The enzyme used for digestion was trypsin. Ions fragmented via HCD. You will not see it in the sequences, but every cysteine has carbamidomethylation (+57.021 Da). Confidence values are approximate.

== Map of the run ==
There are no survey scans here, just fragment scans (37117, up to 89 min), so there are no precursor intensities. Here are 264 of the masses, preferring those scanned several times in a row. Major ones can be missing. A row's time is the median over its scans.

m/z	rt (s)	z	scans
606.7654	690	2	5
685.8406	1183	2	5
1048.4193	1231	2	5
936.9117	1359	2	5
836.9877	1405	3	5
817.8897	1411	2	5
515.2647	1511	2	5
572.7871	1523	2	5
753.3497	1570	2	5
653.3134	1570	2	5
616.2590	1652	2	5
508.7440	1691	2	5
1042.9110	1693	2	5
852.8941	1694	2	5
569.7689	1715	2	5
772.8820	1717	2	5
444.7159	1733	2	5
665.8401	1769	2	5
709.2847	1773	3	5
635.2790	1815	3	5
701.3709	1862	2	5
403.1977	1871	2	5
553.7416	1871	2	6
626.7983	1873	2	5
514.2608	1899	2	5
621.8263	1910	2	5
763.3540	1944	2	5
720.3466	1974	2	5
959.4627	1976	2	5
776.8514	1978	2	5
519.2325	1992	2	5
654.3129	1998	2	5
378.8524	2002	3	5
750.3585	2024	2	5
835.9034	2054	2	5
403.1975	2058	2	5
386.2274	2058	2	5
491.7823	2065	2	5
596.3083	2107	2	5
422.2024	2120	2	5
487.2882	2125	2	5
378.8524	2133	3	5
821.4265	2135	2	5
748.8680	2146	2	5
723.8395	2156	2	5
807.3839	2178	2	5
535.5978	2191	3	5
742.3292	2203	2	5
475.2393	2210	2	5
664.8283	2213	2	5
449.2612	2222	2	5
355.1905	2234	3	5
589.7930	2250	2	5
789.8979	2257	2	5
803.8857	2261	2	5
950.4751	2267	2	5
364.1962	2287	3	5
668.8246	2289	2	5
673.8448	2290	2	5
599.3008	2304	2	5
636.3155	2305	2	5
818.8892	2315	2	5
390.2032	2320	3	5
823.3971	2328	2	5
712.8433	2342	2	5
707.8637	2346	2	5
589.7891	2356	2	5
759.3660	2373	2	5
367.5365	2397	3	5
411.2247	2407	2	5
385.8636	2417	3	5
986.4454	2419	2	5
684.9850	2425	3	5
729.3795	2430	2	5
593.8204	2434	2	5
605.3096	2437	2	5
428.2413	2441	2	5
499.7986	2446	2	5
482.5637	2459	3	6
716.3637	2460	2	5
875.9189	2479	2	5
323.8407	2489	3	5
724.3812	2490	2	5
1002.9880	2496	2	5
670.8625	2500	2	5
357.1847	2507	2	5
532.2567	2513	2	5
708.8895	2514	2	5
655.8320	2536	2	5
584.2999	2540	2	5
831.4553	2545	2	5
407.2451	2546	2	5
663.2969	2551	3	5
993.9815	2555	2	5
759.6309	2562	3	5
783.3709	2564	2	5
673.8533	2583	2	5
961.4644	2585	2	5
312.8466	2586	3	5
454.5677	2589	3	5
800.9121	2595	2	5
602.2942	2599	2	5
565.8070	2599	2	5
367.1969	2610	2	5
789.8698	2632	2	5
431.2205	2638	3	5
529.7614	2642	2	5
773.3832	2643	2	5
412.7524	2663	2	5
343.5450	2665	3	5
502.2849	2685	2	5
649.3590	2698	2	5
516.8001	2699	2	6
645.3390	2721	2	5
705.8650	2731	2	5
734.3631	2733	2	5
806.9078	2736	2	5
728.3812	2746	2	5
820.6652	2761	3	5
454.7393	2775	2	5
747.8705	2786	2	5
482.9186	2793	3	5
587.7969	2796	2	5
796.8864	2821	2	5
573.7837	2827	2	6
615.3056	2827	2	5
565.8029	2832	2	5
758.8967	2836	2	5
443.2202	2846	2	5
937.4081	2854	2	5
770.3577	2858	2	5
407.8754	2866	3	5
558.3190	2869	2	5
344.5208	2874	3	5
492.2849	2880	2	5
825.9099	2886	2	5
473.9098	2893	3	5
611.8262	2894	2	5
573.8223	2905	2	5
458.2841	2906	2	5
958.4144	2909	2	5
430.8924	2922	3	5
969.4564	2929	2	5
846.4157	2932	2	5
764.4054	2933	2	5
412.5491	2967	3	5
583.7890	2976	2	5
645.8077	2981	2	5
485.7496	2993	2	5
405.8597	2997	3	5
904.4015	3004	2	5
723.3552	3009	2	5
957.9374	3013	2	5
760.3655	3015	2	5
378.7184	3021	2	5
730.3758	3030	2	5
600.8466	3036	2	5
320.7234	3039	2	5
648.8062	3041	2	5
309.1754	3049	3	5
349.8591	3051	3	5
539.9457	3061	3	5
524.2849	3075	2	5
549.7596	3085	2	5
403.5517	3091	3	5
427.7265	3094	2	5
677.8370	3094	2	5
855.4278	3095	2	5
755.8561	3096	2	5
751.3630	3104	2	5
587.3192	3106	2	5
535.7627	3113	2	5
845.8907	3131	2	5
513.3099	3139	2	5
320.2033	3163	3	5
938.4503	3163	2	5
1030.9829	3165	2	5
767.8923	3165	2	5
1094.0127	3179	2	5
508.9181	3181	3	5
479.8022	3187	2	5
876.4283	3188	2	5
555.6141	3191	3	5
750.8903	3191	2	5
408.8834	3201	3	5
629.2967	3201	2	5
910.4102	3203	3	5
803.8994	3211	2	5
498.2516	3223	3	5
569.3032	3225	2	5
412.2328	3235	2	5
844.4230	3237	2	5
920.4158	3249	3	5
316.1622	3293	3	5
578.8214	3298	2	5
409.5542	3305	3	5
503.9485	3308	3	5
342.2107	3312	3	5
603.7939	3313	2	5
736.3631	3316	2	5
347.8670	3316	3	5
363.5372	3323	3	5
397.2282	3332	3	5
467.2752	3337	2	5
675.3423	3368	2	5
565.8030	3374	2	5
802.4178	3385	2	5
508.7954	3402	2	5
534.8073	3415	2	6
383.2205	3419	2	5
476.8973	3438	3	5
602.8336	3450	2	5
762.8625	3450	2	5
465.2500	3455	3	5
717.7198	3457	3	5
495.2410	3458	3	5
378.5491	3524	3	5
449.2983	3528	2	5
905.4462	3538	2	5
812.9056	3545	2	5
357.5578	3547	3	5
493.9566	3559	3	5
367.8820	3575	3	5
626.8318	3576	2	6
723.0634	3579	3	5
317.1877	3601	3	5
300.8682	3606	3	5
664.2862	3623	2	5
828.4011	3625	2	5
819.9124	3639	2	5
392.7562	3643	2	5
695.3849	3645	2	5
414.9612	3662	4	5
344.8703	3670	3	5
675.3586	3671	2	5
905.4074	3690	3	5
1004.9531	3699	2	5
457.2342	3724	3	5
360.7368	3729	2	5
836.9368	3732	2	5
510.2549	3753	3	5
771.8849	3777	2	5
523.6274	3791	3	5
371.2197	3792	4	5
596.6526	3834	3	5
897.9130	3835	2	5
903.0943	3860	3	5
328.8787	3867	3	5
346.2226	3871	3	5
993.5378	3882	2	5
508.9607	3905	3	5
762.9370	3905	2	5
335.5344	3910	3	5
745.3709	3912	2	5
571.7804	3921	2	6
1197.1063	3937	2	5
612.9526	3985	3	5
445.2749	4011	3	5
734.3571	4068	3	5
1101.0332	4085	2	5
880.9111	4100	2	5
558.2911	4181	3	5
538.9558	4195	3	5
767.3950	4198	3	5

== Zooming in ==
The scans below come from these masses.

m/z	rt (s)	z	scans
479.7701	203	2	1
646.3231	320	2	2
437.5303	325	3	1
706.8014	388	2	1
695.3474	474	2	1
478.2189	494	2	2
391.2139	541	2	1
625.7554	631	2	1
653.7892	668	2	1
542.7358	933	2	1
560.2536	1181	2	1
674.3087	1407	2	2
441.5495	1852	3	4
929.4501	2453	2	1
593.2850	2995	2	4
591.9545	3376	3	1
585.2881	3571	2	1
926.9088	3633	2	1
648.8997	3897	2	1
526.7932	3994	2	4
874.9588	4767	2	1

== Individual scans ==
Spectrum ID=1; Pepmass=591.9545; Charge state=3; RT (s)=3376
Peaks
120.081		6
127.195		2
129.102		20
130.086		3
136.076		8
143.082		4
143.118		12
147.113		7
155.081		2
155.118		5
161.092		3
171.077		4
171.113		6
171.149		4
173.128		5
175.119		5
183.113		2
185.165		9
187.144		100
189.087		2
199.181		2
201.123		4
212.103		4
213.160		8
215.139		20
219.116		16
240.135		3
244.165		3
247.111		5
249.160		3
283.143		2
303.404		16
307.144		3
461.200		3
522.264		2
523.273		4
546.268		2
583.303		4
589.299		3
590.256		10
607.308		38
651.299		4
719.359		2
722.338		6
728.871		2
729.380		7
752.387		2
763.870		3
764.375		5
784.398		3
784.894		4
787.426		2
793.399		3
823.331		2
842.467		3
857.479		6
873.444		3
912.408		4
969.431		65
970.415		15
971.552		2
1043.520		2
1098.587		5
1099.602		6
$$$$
Marked peaks: 147.113 y1 +K, 307.144 y2 +C, 590.256 y5 +PGE, 1098.587 y10, 763.870 y14++, 247.111 b2 +M[+15.9949]V, 129.102 y1-H2O, 130.086 y1-NH3, 183.113 b2-CH4SO, 240.135 b3-CH4SO, 583.303 b11-H2O++, 219.116 a2, 764.375 y14++ isotope
Plausible peptides:
- M[+15.9949]VGPNCPGIIKPGECK via the M+1 peak (prob. 0.55)

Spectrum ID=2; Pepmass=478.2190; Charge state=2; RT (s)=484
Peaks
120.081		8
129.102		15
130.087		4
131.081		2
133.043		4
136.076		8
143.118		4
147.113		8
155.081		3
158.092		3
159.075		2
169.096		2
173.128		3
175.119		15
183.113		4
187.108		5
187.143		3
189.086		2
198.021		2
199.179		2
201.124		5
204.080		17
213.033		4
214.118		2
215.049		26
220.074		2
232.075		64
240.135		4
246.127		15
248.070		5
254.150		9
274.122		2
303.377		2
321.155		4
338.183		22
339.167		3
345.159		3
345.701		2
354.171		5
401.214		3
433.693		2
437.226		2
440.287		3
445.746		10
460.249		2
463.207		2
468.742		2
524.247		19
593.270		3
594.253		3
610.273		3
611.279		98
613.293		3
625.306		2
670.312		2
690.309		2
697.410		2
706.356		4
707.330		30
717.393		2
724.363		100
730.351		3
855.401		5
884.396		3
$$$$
Marked peaks: 175.119 y1 +R, 338.183 y2 +Y, 524.247 y4 +GE, 611.279 y5 +S, 724.363 y6 +I, 884.396 y7 +C, 232.075 b2 +AC, 345.159 b3 +I, 158.092 y1-NH3, 321.155 y2-NH3, 593.270 y5-H2O, 594.253 y5-NH3, 706.356 y6-H2O, 707.330 y6-NH3, 354.171 y6-NH3++, 433.693 y7-H2O++, 204.080 a2, 173.128 IS-CO internal, 183.113 IS-H2O internal, 201.124 IS internal, 246.127 CI-CO internal, 274.122 CI internal, 133.043 imm(C(cam)), 136.076 imm(Y)
Plausible peptides:
- ACISGEYR (prob. 0.99)

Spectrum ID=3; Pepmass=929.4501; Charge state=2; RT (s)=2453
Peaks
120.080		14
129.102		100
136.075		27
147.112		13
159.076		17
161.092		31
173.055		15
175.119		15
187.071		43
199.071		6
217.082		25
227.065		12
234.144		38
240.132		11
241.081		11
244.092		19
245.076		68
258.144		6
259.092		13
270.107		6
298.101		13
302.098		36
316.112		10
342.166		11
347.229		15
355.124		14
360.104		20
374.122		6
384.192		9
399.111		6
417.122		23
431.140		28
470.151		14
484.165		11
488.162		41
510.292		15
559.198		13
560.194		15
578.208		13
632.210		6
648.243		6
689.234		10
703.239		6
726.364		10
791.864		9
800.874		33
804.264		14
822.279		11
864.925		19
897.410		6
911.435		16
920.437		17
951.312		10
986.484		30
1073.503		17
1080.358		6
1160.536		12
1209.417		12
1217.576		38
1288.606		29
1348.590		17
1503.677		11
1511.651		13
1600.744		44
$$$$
Marked peaks: 147.112 y1 +K, 234.144 y2 +S, 347.229 y3 +I, 510.292 y4 +Y, 726.364 y6 +SE, 986.484 y8 +PY, 1073.503 y9 +S, 1160.536 y10 +S, 1217.576 y11 +G, 1288.606 y12 +A, 1503.677 y14 +SQ, 1600.744 y15 +P, 800.874 y15++, 864.925 y16++ +K, 258.144 b2 +[+42.0106]-SK, 1348.590 b13, 1511.651 b14 +Y, 129.102 y1-H2O, 791.864 y15-H2O++, 240.132 b2-H2O, 384.192 b8-H2O++, 920.437 prec-H2O++, 136.075 imm(Y)
Plausible peptides:
- [+42.0106]-SKPSQAGSSPYSEYISK (prob. 0.99)

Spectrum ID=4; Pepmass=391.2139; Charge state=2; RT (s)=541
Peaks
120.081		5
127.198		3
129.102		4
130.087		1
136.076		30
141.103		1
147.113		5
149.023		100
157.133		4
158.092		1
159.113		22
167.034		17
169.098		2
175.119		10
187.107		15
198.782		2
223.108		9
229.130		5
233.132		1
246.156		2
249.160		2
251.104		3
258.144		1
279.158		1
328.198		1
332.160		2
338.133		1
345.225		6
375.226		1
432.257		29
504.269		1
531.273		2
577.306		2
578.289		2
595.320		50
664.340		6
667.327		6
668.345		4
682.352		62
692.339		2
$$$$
Marked peaks: 175.119 y1 +R, 246.156 y2 +A, 345.225 y3 +V, 432.257 y4 +S, 595.320 y5 +Y, 682.352 y6 +S, 187.107 b2 +VS, 158.092 y1-NH3, 229.130 y2-NH3, 328.198 y3-NH3, 577.306 y5-H2O, 578.289 y5-NH3, 664.340 y6-H2O, 169.098 b2-H2O, 332.160 b3-H2O, 159.113 a2, 223.108 SY-CO internal, 251.104 SY internal, 258.144 SVA internal, 338.133 SYS internal, 136.076 imm(Y)
Plausible peptides:
- VSYSVAR (prob. 0.99)

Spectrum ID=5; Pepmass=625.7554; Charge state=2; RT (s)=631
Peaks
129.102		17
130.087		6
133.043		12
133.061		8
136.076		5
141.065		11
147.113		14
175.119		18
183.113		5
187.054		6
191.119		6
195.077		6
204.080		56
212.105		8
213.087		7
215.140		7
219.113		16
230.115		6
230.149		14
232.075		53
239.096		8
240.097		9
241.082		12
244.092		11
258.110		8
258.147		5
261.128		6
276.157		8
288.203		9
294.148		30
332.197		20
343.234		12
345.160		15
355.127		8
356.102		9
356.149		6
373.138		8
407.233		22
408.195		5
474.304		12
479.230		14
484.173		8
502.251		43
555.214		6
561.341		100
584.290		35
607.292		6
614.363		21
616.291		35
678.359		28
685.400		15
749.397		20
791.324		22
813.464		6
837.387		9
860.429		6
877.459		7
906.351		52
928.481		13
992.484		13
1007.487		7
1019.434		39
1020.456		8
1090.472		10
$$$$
Marked peaks: 147.113 y1 +K, 276.157 y2 +E, 502.251 y4 +PE, 791.324 y6 +CE, 906.351 y7 +D, 1019.434 y8 +I, 1090.472 y9 +A, 232.075 b2 +CA, 345.160 b3 +I, 129.102 y1-H2O, 130.087 y1-NH3, 258.147 y2-H2O, 133.043 a1, 204.080 a2
Plausible peptides:
- CAIDCEPEEK (prob. 0.50)
- CALDCEPEEK (prob. 0.50)
These differ only by I and L, which have the same mass.

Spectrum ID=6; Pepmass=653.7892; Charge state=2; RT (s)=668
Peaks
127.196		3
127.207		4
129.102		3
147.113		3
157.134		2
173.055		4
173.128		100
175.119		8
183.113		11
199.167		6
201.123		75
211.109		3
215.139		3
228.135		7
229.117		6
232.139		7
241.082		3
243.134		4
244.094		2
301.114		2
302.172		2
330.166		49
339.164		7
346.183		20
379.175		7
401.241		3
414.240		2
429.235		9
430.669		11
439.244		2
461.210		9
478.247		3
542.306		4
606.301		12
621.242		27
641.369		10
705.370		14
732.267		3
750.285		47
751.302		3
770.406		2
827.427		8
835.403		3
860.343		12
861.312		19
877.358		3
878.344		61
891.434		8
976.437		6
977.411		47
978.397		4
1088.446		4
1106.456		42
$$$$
Marked peaks: 175.119 y1 +R, 346.183 y3 +GN, 461.210 y4 +D, 621.242 y5 +C, 750.285 y6 +E, 878.344 y7 +Q, 977.411 y8 +V, 1106.456 y9 +E, 201.123 b2 +SL, 330.166 b3 +E, 429.235 b4 +V, 732.267 y6-H2O, 861.312 y7-NH3, 430.669 y7-H2O++, 1088.446 y9-H2O, 183.113 b2-H2O, 173.128 a2, 302.172 a3, 401.241 a4, 173.055 DG internal, 211.109 EV-H2O internal, 215.139 LE-CO internal, 228.135 VQ internal, 229.117 EV internal, 243.134 LE internal
Plausible peptides:
- SLEVQECDGNR (prob. 0.99)

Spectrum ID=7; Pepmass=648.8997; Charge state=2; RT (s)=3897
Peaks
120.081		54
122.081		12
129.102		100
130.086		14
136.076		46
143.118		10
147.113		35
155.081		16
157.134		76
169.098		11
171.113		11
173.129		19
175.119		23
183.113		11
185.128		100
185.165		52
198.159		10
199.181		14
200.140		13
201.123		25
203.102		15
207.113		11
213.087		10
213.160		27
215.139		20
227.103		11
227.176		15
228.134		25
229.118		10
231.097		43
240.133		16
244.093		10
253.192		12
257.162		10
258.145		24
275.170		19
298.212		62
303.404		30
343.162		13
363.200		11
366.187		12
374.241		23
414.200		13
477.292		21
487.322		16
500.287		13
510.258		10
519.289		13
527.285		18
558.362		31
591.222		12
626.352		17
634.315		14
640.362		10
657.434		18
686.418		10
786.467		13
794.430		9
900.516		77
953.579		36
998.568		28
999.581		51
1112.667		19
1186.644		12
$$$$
Marked peaks: 147.113 y1 +K, 275.170 y2 +Q, 374.241 y3 +V, 487.322 y4 +I, 558.362 y5 +A, 657.434 y6 +V, 786.467 y7 +E, 900.516 y8 +N, 999.581 y9 +V, 500.287 y9++, 1112.667 y10 +L, 185.128 b2 +AI, 298.212 b3 +L, 640.362 b6 +VNE, 129.102 y1-H2O, 130.086 y1-NH3, 257.162 y2-H2O, 258.145 y2-NH3, 157.134 a2, 343.162 VNE internal, 414.200 NEVA internal
Plausible peptides:
- AILVNEVAIVQK (prob. 0.99)

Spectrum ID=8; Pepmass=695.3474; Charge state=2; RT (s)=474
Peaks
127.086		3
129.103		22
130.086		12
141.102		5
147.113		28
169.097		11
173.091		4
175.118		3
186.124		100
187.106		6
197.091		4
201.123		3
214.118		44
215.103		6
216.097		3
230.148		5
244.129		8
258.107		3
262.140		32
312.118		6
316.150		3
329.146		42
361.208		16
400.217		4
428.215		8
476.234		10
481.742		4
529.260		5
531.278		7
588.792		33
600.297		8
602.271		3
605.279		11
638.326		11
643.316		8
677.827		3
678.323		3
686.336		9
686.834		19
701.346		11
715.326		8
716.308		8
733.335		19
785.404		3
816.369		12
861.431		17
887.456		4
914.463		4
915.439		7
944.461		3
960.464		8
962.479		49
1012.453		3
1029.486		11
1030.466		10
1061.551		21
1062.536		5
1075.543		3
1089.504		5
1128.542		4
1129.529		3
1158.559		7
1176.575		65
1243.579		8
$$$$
Marked peaks: 147.113 y1 +K, 262.140 y2 +D, 361.208 y3 +V, 476.234 y4 +D, 605.279 y5 +E, 733.335 y6 +Q, 861.431 y7 +K, 962.479 y8 +T, 481.742 y8++, 1061.551 y9 +V, 531.278 y9++, 1176.575 y10 +D, 588.792 y10++, 638.326 y11++ +V, 214.118 b2 +NV, 329.146 b3 +D, 428.215 b4 +V, 529.260 b5 +T, 914.463 b8 +KQE, 1029.486 b9 +D, 1243.579 b11 +VD, 129.103 y1-H2O, 130.086 y1-NH3, 244.129 y2-H2O, 715.326 y6-H2O, 716.308 y6-NH3, 944.461 y8-H2O, 1158.559 y10-H2O, 197.091 b2-NH3, 312.118 b3-NH3, 1012.453 b9-NH3, 186.124 a2, 400.217 a4, 686.336 prec-H2O++, 686.834 prec-NH3++, 187.106 VD-CO internal, 201.123 VT internal, 215.103 VD internal, 230.148 TK internal, 258.107 QE internal, 316.150 DVT internal
Plausible peptides:
- NVDVTKQEDVDK (prob. 0.99)

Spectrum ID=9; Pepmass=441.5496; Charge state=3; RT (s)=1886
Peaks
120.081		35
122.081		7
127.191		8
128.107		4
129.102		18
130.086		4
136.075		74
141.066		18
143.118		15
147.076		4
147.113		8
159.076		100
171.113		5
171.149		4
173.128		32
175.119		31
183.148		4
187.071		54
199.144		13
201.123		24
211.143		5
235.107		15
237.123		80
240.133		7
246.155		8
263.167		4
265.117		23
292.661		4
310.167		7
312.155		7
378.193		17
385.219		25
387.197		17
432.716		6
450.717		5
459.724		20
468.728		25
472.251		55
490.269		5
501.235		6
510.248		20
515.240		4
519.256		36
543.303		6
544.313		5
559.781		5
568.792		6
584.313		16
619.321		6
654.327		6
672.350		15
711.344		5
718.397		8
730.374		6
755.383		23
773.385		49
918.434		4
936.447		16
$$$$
Marked peaks: none
Plausible peptides: unknown

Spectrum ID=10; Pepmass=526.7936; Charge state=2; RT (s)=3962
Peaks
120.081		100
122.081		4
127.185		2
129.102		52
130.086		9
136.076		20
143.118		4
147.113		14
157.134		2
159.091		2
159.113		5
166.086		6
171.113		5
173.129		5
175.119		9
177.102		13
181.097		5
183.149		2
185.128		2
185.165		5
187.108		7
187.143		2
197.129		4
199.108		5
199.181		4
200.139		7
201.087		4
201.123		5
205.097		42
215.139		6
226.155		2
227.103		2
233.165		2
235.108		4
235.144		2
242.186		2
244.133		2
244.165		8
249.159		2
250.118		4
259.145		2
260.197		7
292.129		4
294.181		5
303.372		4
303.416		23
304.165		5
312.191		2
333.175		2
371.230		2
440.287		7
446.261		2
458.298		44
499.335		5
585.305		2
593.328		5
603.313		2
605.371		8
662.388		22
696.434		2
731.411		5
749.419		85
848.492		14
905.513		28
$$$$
Marked peaks: 147.113 y1 +K, 260.197 y2 +L, 458.298 y4 +PT, 605.371 y5 +F, 662.388 y6 +G, 749.419 y7 +S, 848.492 y8 +V, 905.513 y9 +G, 205.097 b2 +FG, 304.165 b3 +V, 129.102 y1-H2O, 130.086 y1-NH3, 242.186 y2-H2O, 440.287 y4-H2O, 294.181 y5-H2O++, 731.411 y7-H2O, 177.102 a2, 159.113 VS-CO internal, 171.113 PT-CO internal, 181.097 PT-H2O internal, 187.108 VS internal, 187.143 TL-CO internal, 197.129 TL-H2O internal, 199.108 PT internal, 215.139 TL internal, 292.129 SGF internal, 312.191 PTL internal, 120.081 imm(F)
Plausible peptides:
- FGVSGFPTLK (prob. 0.99)

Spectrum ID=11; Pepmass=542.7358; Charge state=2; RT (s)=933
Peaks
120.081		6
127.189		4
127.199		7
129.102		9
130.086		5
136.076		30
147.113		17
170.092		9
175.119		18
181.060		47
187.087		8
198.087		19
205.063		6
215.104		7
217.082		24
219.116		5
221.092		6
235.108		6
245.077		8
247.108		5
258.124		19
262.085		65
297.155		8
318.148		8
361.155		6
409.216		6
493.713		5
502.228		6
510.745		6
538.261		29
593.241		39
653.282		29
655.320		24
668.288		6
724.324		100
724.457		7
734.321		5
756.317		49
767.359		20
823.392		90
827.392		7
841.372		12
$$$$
Marked peaks: 175.119 y1 +R, 409.216 y3 +FS, 538.261 y4 +E, 653.282 y5 +D, 724.324 y6 +A, 823.392 y7 +V, 262.085 b2 +NM[+15.9949], 361.155 b3 +V, 198.087 b2-CH4SO, 297.155 b3-CH4SO, 217.082 DE-CO internal, 235.108 FS internal, 245.077 DE internal, 318.148 M[+15.9949]VA internal, 120.081 imm(F)
Plausible peptides:
- NM[+15.9949]VADEFSR (prob. 0.80)

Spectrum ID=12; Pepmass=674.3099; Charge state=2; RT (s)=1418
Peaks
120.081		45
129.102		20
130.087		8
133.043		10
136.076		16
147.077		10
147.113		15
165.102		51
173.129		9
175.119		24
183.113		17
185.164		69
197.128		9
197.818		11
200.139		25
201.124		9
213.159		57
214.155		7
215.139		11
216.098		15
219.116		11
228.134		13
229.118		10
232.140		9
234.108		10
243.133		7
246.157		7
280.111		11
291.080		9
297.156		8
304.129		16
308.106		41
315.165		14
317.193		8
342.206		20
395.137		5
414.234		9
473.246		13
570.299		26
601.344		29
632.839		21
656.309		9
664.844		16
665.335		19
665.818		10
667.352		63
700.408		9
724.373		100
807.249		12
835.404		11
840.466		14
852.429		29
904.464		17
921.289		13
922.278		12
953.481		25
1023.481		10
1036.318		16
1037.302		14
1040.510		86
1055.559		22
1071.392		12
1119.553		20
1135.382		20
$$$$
Marked peaks: 175.119 y1 +R, 232.140 y2 +G, 570.299 y6, 667.352 y7 +P, 724.373 y8 +G, 852.429 y9 +Q, 953.481 y10 +T, 1040.510 y11 +S, 308.106 b2 +FC, 395.137 b3 +S, 835.404 y9-NH3, 1023.481 y11-NH3, 280.111 a2, 120.081 imm(F), 133.043 imm(C(cam))
Plausible peptides:
- FCSTQGPP[+15.9949]GPAGR (prob. 0.45)
- FCSTQGPPGP[+15.9949]AGR (prob. 0.25)
These differ only in where the modification sits.

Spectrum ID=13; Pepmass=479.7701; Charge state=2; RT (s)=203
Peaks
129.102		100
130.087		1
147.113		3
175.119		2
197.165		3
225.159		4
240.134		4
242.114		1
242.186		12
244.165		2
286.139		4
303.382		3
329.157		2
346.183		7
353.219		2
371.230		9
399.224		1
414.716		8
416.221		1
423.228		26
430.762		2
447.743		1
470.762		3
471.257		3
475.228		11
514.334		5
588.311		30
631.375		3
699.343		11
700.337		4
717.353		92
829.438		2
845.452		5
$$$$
Marked peaks: 175.119 y1 +R, 346.183 y3 +NG, 475.228 y4 +E, 588.311 y5 +L, 717.353 y6 +E, 845.452 y7 +K, 423.228 y7++, 242.186 b2 +LK, 371.230 b3 +E, 329.157 y3-NH3, 699.343 y6-H2O, 414.716 y7-NH3++, 225.159 b2-NH3, 353.219 b3-H2O, 470.762 prec-H2O++, 471.257 prec-NH3++
Plausible peptides:
- LKELENGR (prob. 0.99)

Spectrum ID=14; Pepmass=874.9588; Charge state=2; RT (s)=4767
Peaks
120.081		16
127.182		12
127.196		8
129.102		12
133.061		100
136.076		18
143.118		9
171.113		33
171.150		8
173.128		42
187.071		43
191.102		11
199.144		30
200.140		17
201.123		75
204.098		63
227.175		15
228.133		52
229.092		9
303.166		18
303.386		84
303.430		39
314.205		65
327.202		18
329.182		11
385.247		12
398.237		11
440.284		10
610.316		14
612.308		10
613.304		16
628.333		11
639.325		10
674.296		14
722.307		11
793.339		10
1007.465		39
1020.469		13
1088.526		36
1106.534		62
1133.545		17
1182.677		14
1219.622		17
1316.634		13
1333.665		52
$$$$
Marked peaks: 133.061 y1 +N, 204.098 y2 +A, 303.166 y3 +V, 201.123 b2 +SL, 314.205 b3 +L, 385.247 b4 +A, 628.333 b7 +GGE, 1007.465 b10 +YTD, 1106.534 b11 +V, 1219.622 b12 +L, 1333.665 b13 +N, 187.071 y2-NH3, 398.237 y4-H2O, 610.316 b7-H2O, 1088.526 b11-H2O, 1316.634 b13-NH3, 173.128 a2, 143.118 VA-CO internal, 171.113 VA internal, 200.140 LN-CO internal, 227.175 LL internal, 228.133 LN internal, 327.202 VLN internal, 440.284 VLNI internal, 136.076 imm(Y)
Plausible peptides:
- SLLAGGEYTDVLNIVAN (prob. 0.99)

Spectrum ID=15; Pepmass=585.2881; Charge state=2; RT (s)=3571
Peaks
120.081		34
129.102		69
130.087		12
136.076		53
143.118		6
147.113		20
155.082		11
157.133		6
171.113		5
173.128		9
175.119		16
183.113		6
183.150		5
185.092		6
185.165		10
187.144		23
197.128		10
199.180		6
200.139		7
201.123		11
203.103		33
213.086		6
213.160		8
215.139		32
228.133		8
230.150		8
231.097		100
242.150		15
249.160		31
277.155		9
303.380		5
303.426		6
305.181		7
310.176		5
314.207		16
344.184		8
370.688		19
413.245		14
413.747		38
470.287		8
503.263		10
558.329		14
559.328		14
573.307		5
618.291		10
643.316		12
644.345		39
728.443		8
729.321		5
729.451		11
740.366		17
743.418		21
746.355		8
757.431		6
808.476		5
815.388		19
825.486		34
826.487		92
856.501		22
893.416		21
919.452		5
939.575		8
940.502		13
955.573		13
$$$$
Marked peaks: 147.113 y1 +K, 503.263 y5, 618.291 y6 +D, 746.355 y7 +Q, 893.416 y8 +F, 277.155 b2 +YL, 129.102 y1-H2O, 130.087 y1-NH3, 729.321 y7-NH3, 249.160 a2, 120.081 imm(F), 136.076 imm(Y)
Plausible peptides:
- YLFQDGPAMK (prob. 0.99)

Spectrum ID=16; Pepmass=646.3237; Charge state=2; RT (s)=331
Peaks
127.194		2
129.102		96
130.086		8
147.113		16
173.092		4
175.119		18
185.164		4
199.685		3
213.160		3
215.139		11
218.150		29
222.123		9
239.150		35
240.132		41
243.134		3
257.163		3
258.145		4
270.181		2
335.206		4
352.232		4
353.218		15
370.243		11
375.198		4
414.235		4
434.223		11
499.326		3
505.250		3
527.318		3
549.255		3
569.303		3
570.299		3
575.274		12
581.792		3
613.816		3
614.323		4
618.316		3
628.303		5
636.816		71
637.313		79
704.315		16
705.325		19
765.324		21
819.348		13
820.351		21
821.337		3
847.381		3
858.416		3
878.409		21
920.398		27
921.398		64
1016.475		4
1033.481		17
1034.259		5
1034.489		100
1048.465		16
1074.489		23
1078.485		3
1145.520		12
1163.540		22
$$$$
Marked peaks: 147.113 y1 +K, 218.150 y2 +A, 434.223 y4 +TD, 549.255 y5 +D, 765.324 y7 +SE, 878.409 y8 +I, 1034.489 y10 +GV, 1163.540 y11 +E, 258.145 b2 +KE, 414.235 b4 +GV, 527.318 b5 +I, 858.416 b8 +SED, 1074.489 b10 +TD, 1145.520 b11 +A, 129.102 y1-H2O, 130.086 y1-NH3, 1016.475 y10-H2O, 240.132 b2-H2O, 499.326 a5, 637.313 prec-H2O++, 185.164 VI-CO internal, 213.160 VI internal, 270.181 GVI internal
Plausible peptides:
- KEGVISEDTDAK (prob. 0.99)

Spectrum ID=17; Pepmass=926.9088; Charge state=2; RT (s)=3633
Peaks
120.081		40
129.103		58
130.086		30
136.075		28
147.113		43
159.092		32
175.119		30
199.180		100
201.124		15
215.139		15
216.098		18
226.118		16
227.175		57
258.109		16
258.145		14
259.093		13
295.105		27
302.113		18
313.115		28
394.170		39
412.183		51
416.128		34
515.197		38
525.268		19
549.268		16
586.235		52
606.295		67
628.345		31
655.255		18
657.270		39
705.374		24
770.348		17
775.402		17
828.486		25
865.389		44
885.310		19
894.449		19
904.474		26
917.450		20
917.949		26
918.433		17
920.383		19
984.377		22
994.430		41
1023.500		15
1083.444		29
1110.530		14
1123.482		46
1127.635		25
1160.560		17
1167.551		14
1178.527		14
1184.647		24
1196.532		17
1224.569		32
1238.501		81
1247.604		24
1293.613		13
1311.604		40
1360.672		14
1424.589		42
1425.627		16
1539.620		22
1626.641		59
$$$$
Marked peaks: 147.113 y1 +K, 549.268 y4 +CLE, 606.295 y5 +G, 705.374 y6 +V, 865.389 y7 +C, 994.430 y8 +E, 1123.482 y9 +E, 1238.501 y10 +D, 1424.589 y11 +W, 1539.620 y12 +D, 1626.641 y13 +S, 227.175 b2 +IL, 129.103 y1-H2O, 130.086 y1-NH3, 258.145 y2-H2O, 199.180 a2, 159.092 imm(W)
Plausible peptides:
- ILSDWDEECVGCLEK (prob. 0.99)

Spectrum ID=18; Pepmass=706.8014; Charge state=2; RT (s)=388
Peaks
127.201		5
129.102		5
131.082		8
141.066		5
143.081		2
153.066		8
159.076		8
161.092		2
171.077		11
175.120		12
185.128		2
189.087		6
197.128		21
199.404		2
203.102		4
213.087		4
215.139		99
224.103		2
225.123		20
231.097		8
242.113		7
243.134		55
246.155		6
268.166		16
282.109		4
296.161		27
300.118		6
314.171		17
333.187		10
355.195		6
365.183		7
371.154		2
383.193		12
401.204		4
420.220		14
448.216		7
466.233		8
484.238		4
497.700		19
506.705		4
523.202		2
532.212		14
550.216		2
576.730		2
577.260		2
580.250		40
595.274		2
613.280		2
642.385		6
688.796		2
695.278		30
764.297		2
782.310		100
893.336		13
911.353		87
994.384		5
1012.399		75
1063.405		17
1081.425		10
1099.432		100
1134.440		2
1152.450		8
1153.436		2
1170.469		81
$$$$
Marked peaks: 175.120 y1 +R, 246.155 y2 +A, 333.187 y3 +S, 420.220 y4 +S, 580.250 y5 +C, 695.278 y6 +D, 782.310 y7 +S, 911.353 y8 +E, 1012.399 y9 +T, 506.705 y9++, 1099.432 y10 +S, 550.216 y10++, 1170.469 y11 +A, 243.134 b2 +EL, 314.171 b3 +A, 401.204 b4 +S, 764.297 y7-H2O, 893.336 y8-H2O, 994.384 y9-H2O, 497.700 y9-H2O++, 1081.425 y10-H2O, 1152.450 y11-H2O, 1153.436 y11-NH3, 576.730 y11-H2O++, 225.123 b2-H2O, 296.161 b3-H2O, 383.193 b4-H2O, 484.238 b5-H2O, 613.280 b6-H2O, 215.139 a2, 131.082 AS-CO internal, 141.066 AS-H2O internal, 159.076 AS internal, 161.092 ST-CO internal, 171.077 ST-H2O internal, 185.128 LA internal, 189.087 ST internal, 203.102 TE-CO internal, 213.087 TE-H2O internal, 231.097 TE internal
Plausible peptides:
- ELASTESDCSSAR (prob. 0.99)

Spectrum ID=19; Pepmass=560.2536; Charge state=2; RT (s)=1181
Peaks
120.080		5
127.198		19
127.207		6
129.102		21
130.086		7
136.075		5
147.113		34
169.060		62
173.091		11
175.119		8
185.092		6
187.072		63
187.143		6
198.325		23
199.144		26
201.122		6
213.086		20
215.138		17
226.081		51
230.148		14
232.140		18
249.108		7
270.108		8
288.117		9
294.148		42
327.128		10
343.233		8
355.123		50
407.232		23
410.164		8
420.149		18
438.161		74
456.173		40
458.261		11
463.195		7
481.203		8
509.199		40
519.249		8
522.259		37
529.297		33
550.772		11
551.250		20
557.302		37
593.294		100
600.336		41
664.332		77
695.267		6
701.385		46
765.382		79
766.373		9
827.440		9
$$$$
Marked peaks: 147.113 y1 +K, 294.148 y2 +M[+15.9949], 407.232 y3 +I, 522.259 y4 +D, 593.294 y5 +A, 664.332 y6 +A, 765.382 y7 +T, 169.060 b2 +AN[-17.0265], 226.081 b3 +G, 355.123 b4 +E, 456.173 b5 +T, 129.102 y1-H2O, 130.086 y1-NH3, 230.148 y2-CH4SO, 343.233 y3-CH4SO, 458.261 y4-CH4SO, 529.297 y5-CH4SO, 600.336 y6-CH4SO, 701.385 y7-CH4SO, 438.161 b5-H2O, 509.199 b6-H2O, 695.267 b8-H2O, 327.128 a4, 551.250 prec-H2O++, 173.091 TA internal, 187.072 GE internal, 270.108 GET-H2O internal, 288.117 GET internal
Plausible peptides:
- AN[-17.0265]GETAADIM[+15.9949]K (prob. 0.75)

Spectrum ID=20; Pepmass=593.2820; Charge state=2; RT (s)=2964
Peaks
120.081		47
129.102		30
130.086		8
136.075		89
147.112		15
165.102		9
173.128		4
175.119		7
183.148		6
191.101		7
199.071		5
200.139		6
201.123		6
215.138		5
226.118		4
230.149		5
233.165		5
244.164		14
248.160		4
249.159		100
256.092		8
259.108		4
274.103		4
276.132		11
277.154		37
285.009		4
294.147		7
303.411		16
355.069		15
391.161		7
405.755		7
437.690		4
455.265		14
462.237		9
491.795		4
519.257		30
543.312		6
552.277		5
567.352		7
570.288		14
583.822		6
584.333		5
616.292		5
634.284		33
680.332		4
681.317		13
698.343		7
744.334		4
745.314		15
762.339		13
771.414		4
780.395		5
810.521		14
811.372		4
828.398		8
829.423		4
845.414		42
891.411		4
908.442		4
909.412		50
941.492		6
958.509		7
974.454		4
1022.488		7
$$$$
Against scan 15, this peptide measures about 15.99 Da heavier. Recurring here: scan 15's b2 and y1. Shifted by that mass: scan 15's y5 to 519.257, y6 to 634.284, y7 to 762.339, y8 to 909.412.
Marked peaks: 147.112 y1 +K, 294.147 y2 +M[+15.9949], 462.237 y4 +PA, 519.257 y5 +G, 634.284 y6 +D, 762.339 y7 +Q, 909.412 y8 +F, 1022.488 y9 +L, 277.154 b2 +YL, 552.277 b4 +FQ, 129.102 y1-H2O, 130.086 y1-NH3, 230.149 y2-CH4SO, 570.288 y6-CH4SO, 698.343 y7-CH4SO, 744.334 y7-H2O, 745.314 y7-NH3, 845.414 y8-CH4SO, 249.159 a2, 226.118 GPA internal, 276.132 FQ internal, 391.161 FQD internal, 120.081 imm(F), 136.075 imm(Y)
Plausible peptides:
- YLFQDGPAM[+15.9949]K (prob. 0.99)

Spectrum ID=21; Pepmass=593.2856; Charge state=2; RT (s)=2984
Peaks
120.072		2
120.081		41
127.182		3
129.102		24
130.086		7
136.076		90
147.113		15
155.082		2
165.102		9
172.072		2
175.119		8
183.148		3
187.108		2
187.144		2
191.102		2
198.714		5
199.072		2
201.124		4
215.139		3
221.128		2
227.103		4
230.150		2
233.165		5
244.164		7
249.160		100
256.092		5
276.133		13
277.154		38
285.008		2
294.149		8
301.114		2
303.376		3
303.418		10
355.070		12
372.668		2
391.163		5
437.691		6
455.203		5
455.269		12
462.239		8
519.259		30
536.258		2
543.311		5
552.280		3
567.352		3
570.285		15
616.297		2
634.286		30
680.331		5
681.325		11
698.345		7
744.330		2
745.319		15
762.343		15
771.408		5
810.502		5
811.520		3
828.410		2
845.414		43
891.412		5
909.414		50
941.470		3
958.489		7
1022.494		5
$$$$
The same precursor as scan 20 and at about the same time. The peaks in common include that scan's y1, y2, y4, y5, y6, y7, y8 and y9.
Marked peaks: 147.113 y1 +K, 294.149 y2 +M[+15.9949], 462.239 y4 +PA, 519.259 y5 +G, 634.286 y6 +D, 762.343 y7 +Q, 909.414 y8 +F, 1022.494 y9 +L, 277.154 b2 +YL, 552.280 b4 +FQ, 129.102 y1-H2O, 130.086 y1-NH3, 230.150 y2-CH4SO, 570.285 y6-CH4SO, 698.345 y7-CH4SO, 744.330 y7-H2O, 745.319 y7-NH3, 372.668 y7-H2O++, 845.414 y8-CH4SO, 249.160 a2, 155.082 GP internal, 276.133 FQ internal, 301.114 QDG internal, 391.163 FQD internal, 120.081 imm(F), 136.076 imm(Y)
Plausible peptides:
- YLFQDGPAM[+15.9949]K (prob. 0.99)

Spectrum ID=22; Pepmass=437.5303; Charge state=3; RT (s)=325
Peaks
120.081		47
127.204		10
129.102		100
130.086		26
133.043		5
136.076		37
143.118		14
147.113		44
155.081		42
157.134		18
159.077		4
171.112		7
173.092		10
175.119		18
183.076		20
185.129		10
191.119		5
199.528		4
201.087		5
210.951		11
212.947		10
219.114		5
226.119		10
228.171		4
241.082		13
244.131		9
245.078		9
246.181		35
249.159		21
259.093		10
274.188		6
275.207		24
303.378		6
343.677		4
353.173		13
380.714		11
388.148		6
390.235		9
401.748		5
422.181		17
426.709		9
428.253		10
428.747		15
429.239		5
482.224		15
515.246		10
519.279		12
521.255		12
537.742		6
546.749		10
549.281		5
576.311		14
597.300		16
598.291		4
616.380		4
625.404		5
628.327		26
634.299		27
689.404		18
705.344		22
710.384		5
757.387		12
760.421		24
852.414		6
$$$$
Marked peaks: 147.113 y1 +K, 275.207 y2 +K, 390.235 y3 +D, 519.279 y4 +E, 634.299 y5 +D, 705.344 y6 +A, 353.173 y6++, 852.414 y7 +F, 426.709 y7++, 201.087 b2 +EA, 129.102 y1-H2O, 130.086 y1-NH3, 482.224 y8-H2O++, 546.749 y9-H2O++, 183.076 b2-H2O, 173.092 a2, 120.081 imm(F)
Plausible peptides:
- EAEEFADEDKK (prob. 0.99)

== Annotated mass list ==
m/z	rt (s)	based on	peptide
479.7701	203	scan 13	LKELENGR
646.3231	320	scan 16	KEGVISEDTDAK
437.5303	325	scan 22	EAEEFADEDKK
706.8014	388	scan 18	ELASTESDCSSAR
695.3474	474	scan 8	NVDVTKQEDVDK
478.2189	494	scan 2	ACISGEYR
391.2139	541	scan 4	VSYSVAR
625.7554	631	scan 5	CAIDCEPEEK (I or L uncertain)
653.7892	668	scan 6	SLEVQECDGNR
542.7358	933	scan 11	NM[+15.9949]VADEFSR (uncertain)
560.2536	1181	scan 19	AN[-17.0265]GETAADIM[+15.9949]K (uncertain)
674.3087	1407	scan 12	FCSTQGPP[+15.9949]GPAGR (only a guess)
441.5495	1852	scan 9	unknown
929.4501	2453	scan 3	[+42.0106]-SKPSQAGSSPYSEYISK
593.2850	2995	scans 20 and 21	YLFQDGPAM[+15.9949]K
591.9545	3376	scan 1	M[+15.9949]VGPNCPGIIKPGECK via the M+1 peak (uncertain)
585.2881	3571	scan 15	YLFQDGPAMK
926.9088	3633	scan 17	ILSDWDEECVGCLEK
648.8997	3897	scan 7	AILVNEVAIVQK
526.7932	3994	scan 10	FGVSGFPTLK
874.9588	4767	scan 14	SLLAGGEYTDVLNIVAN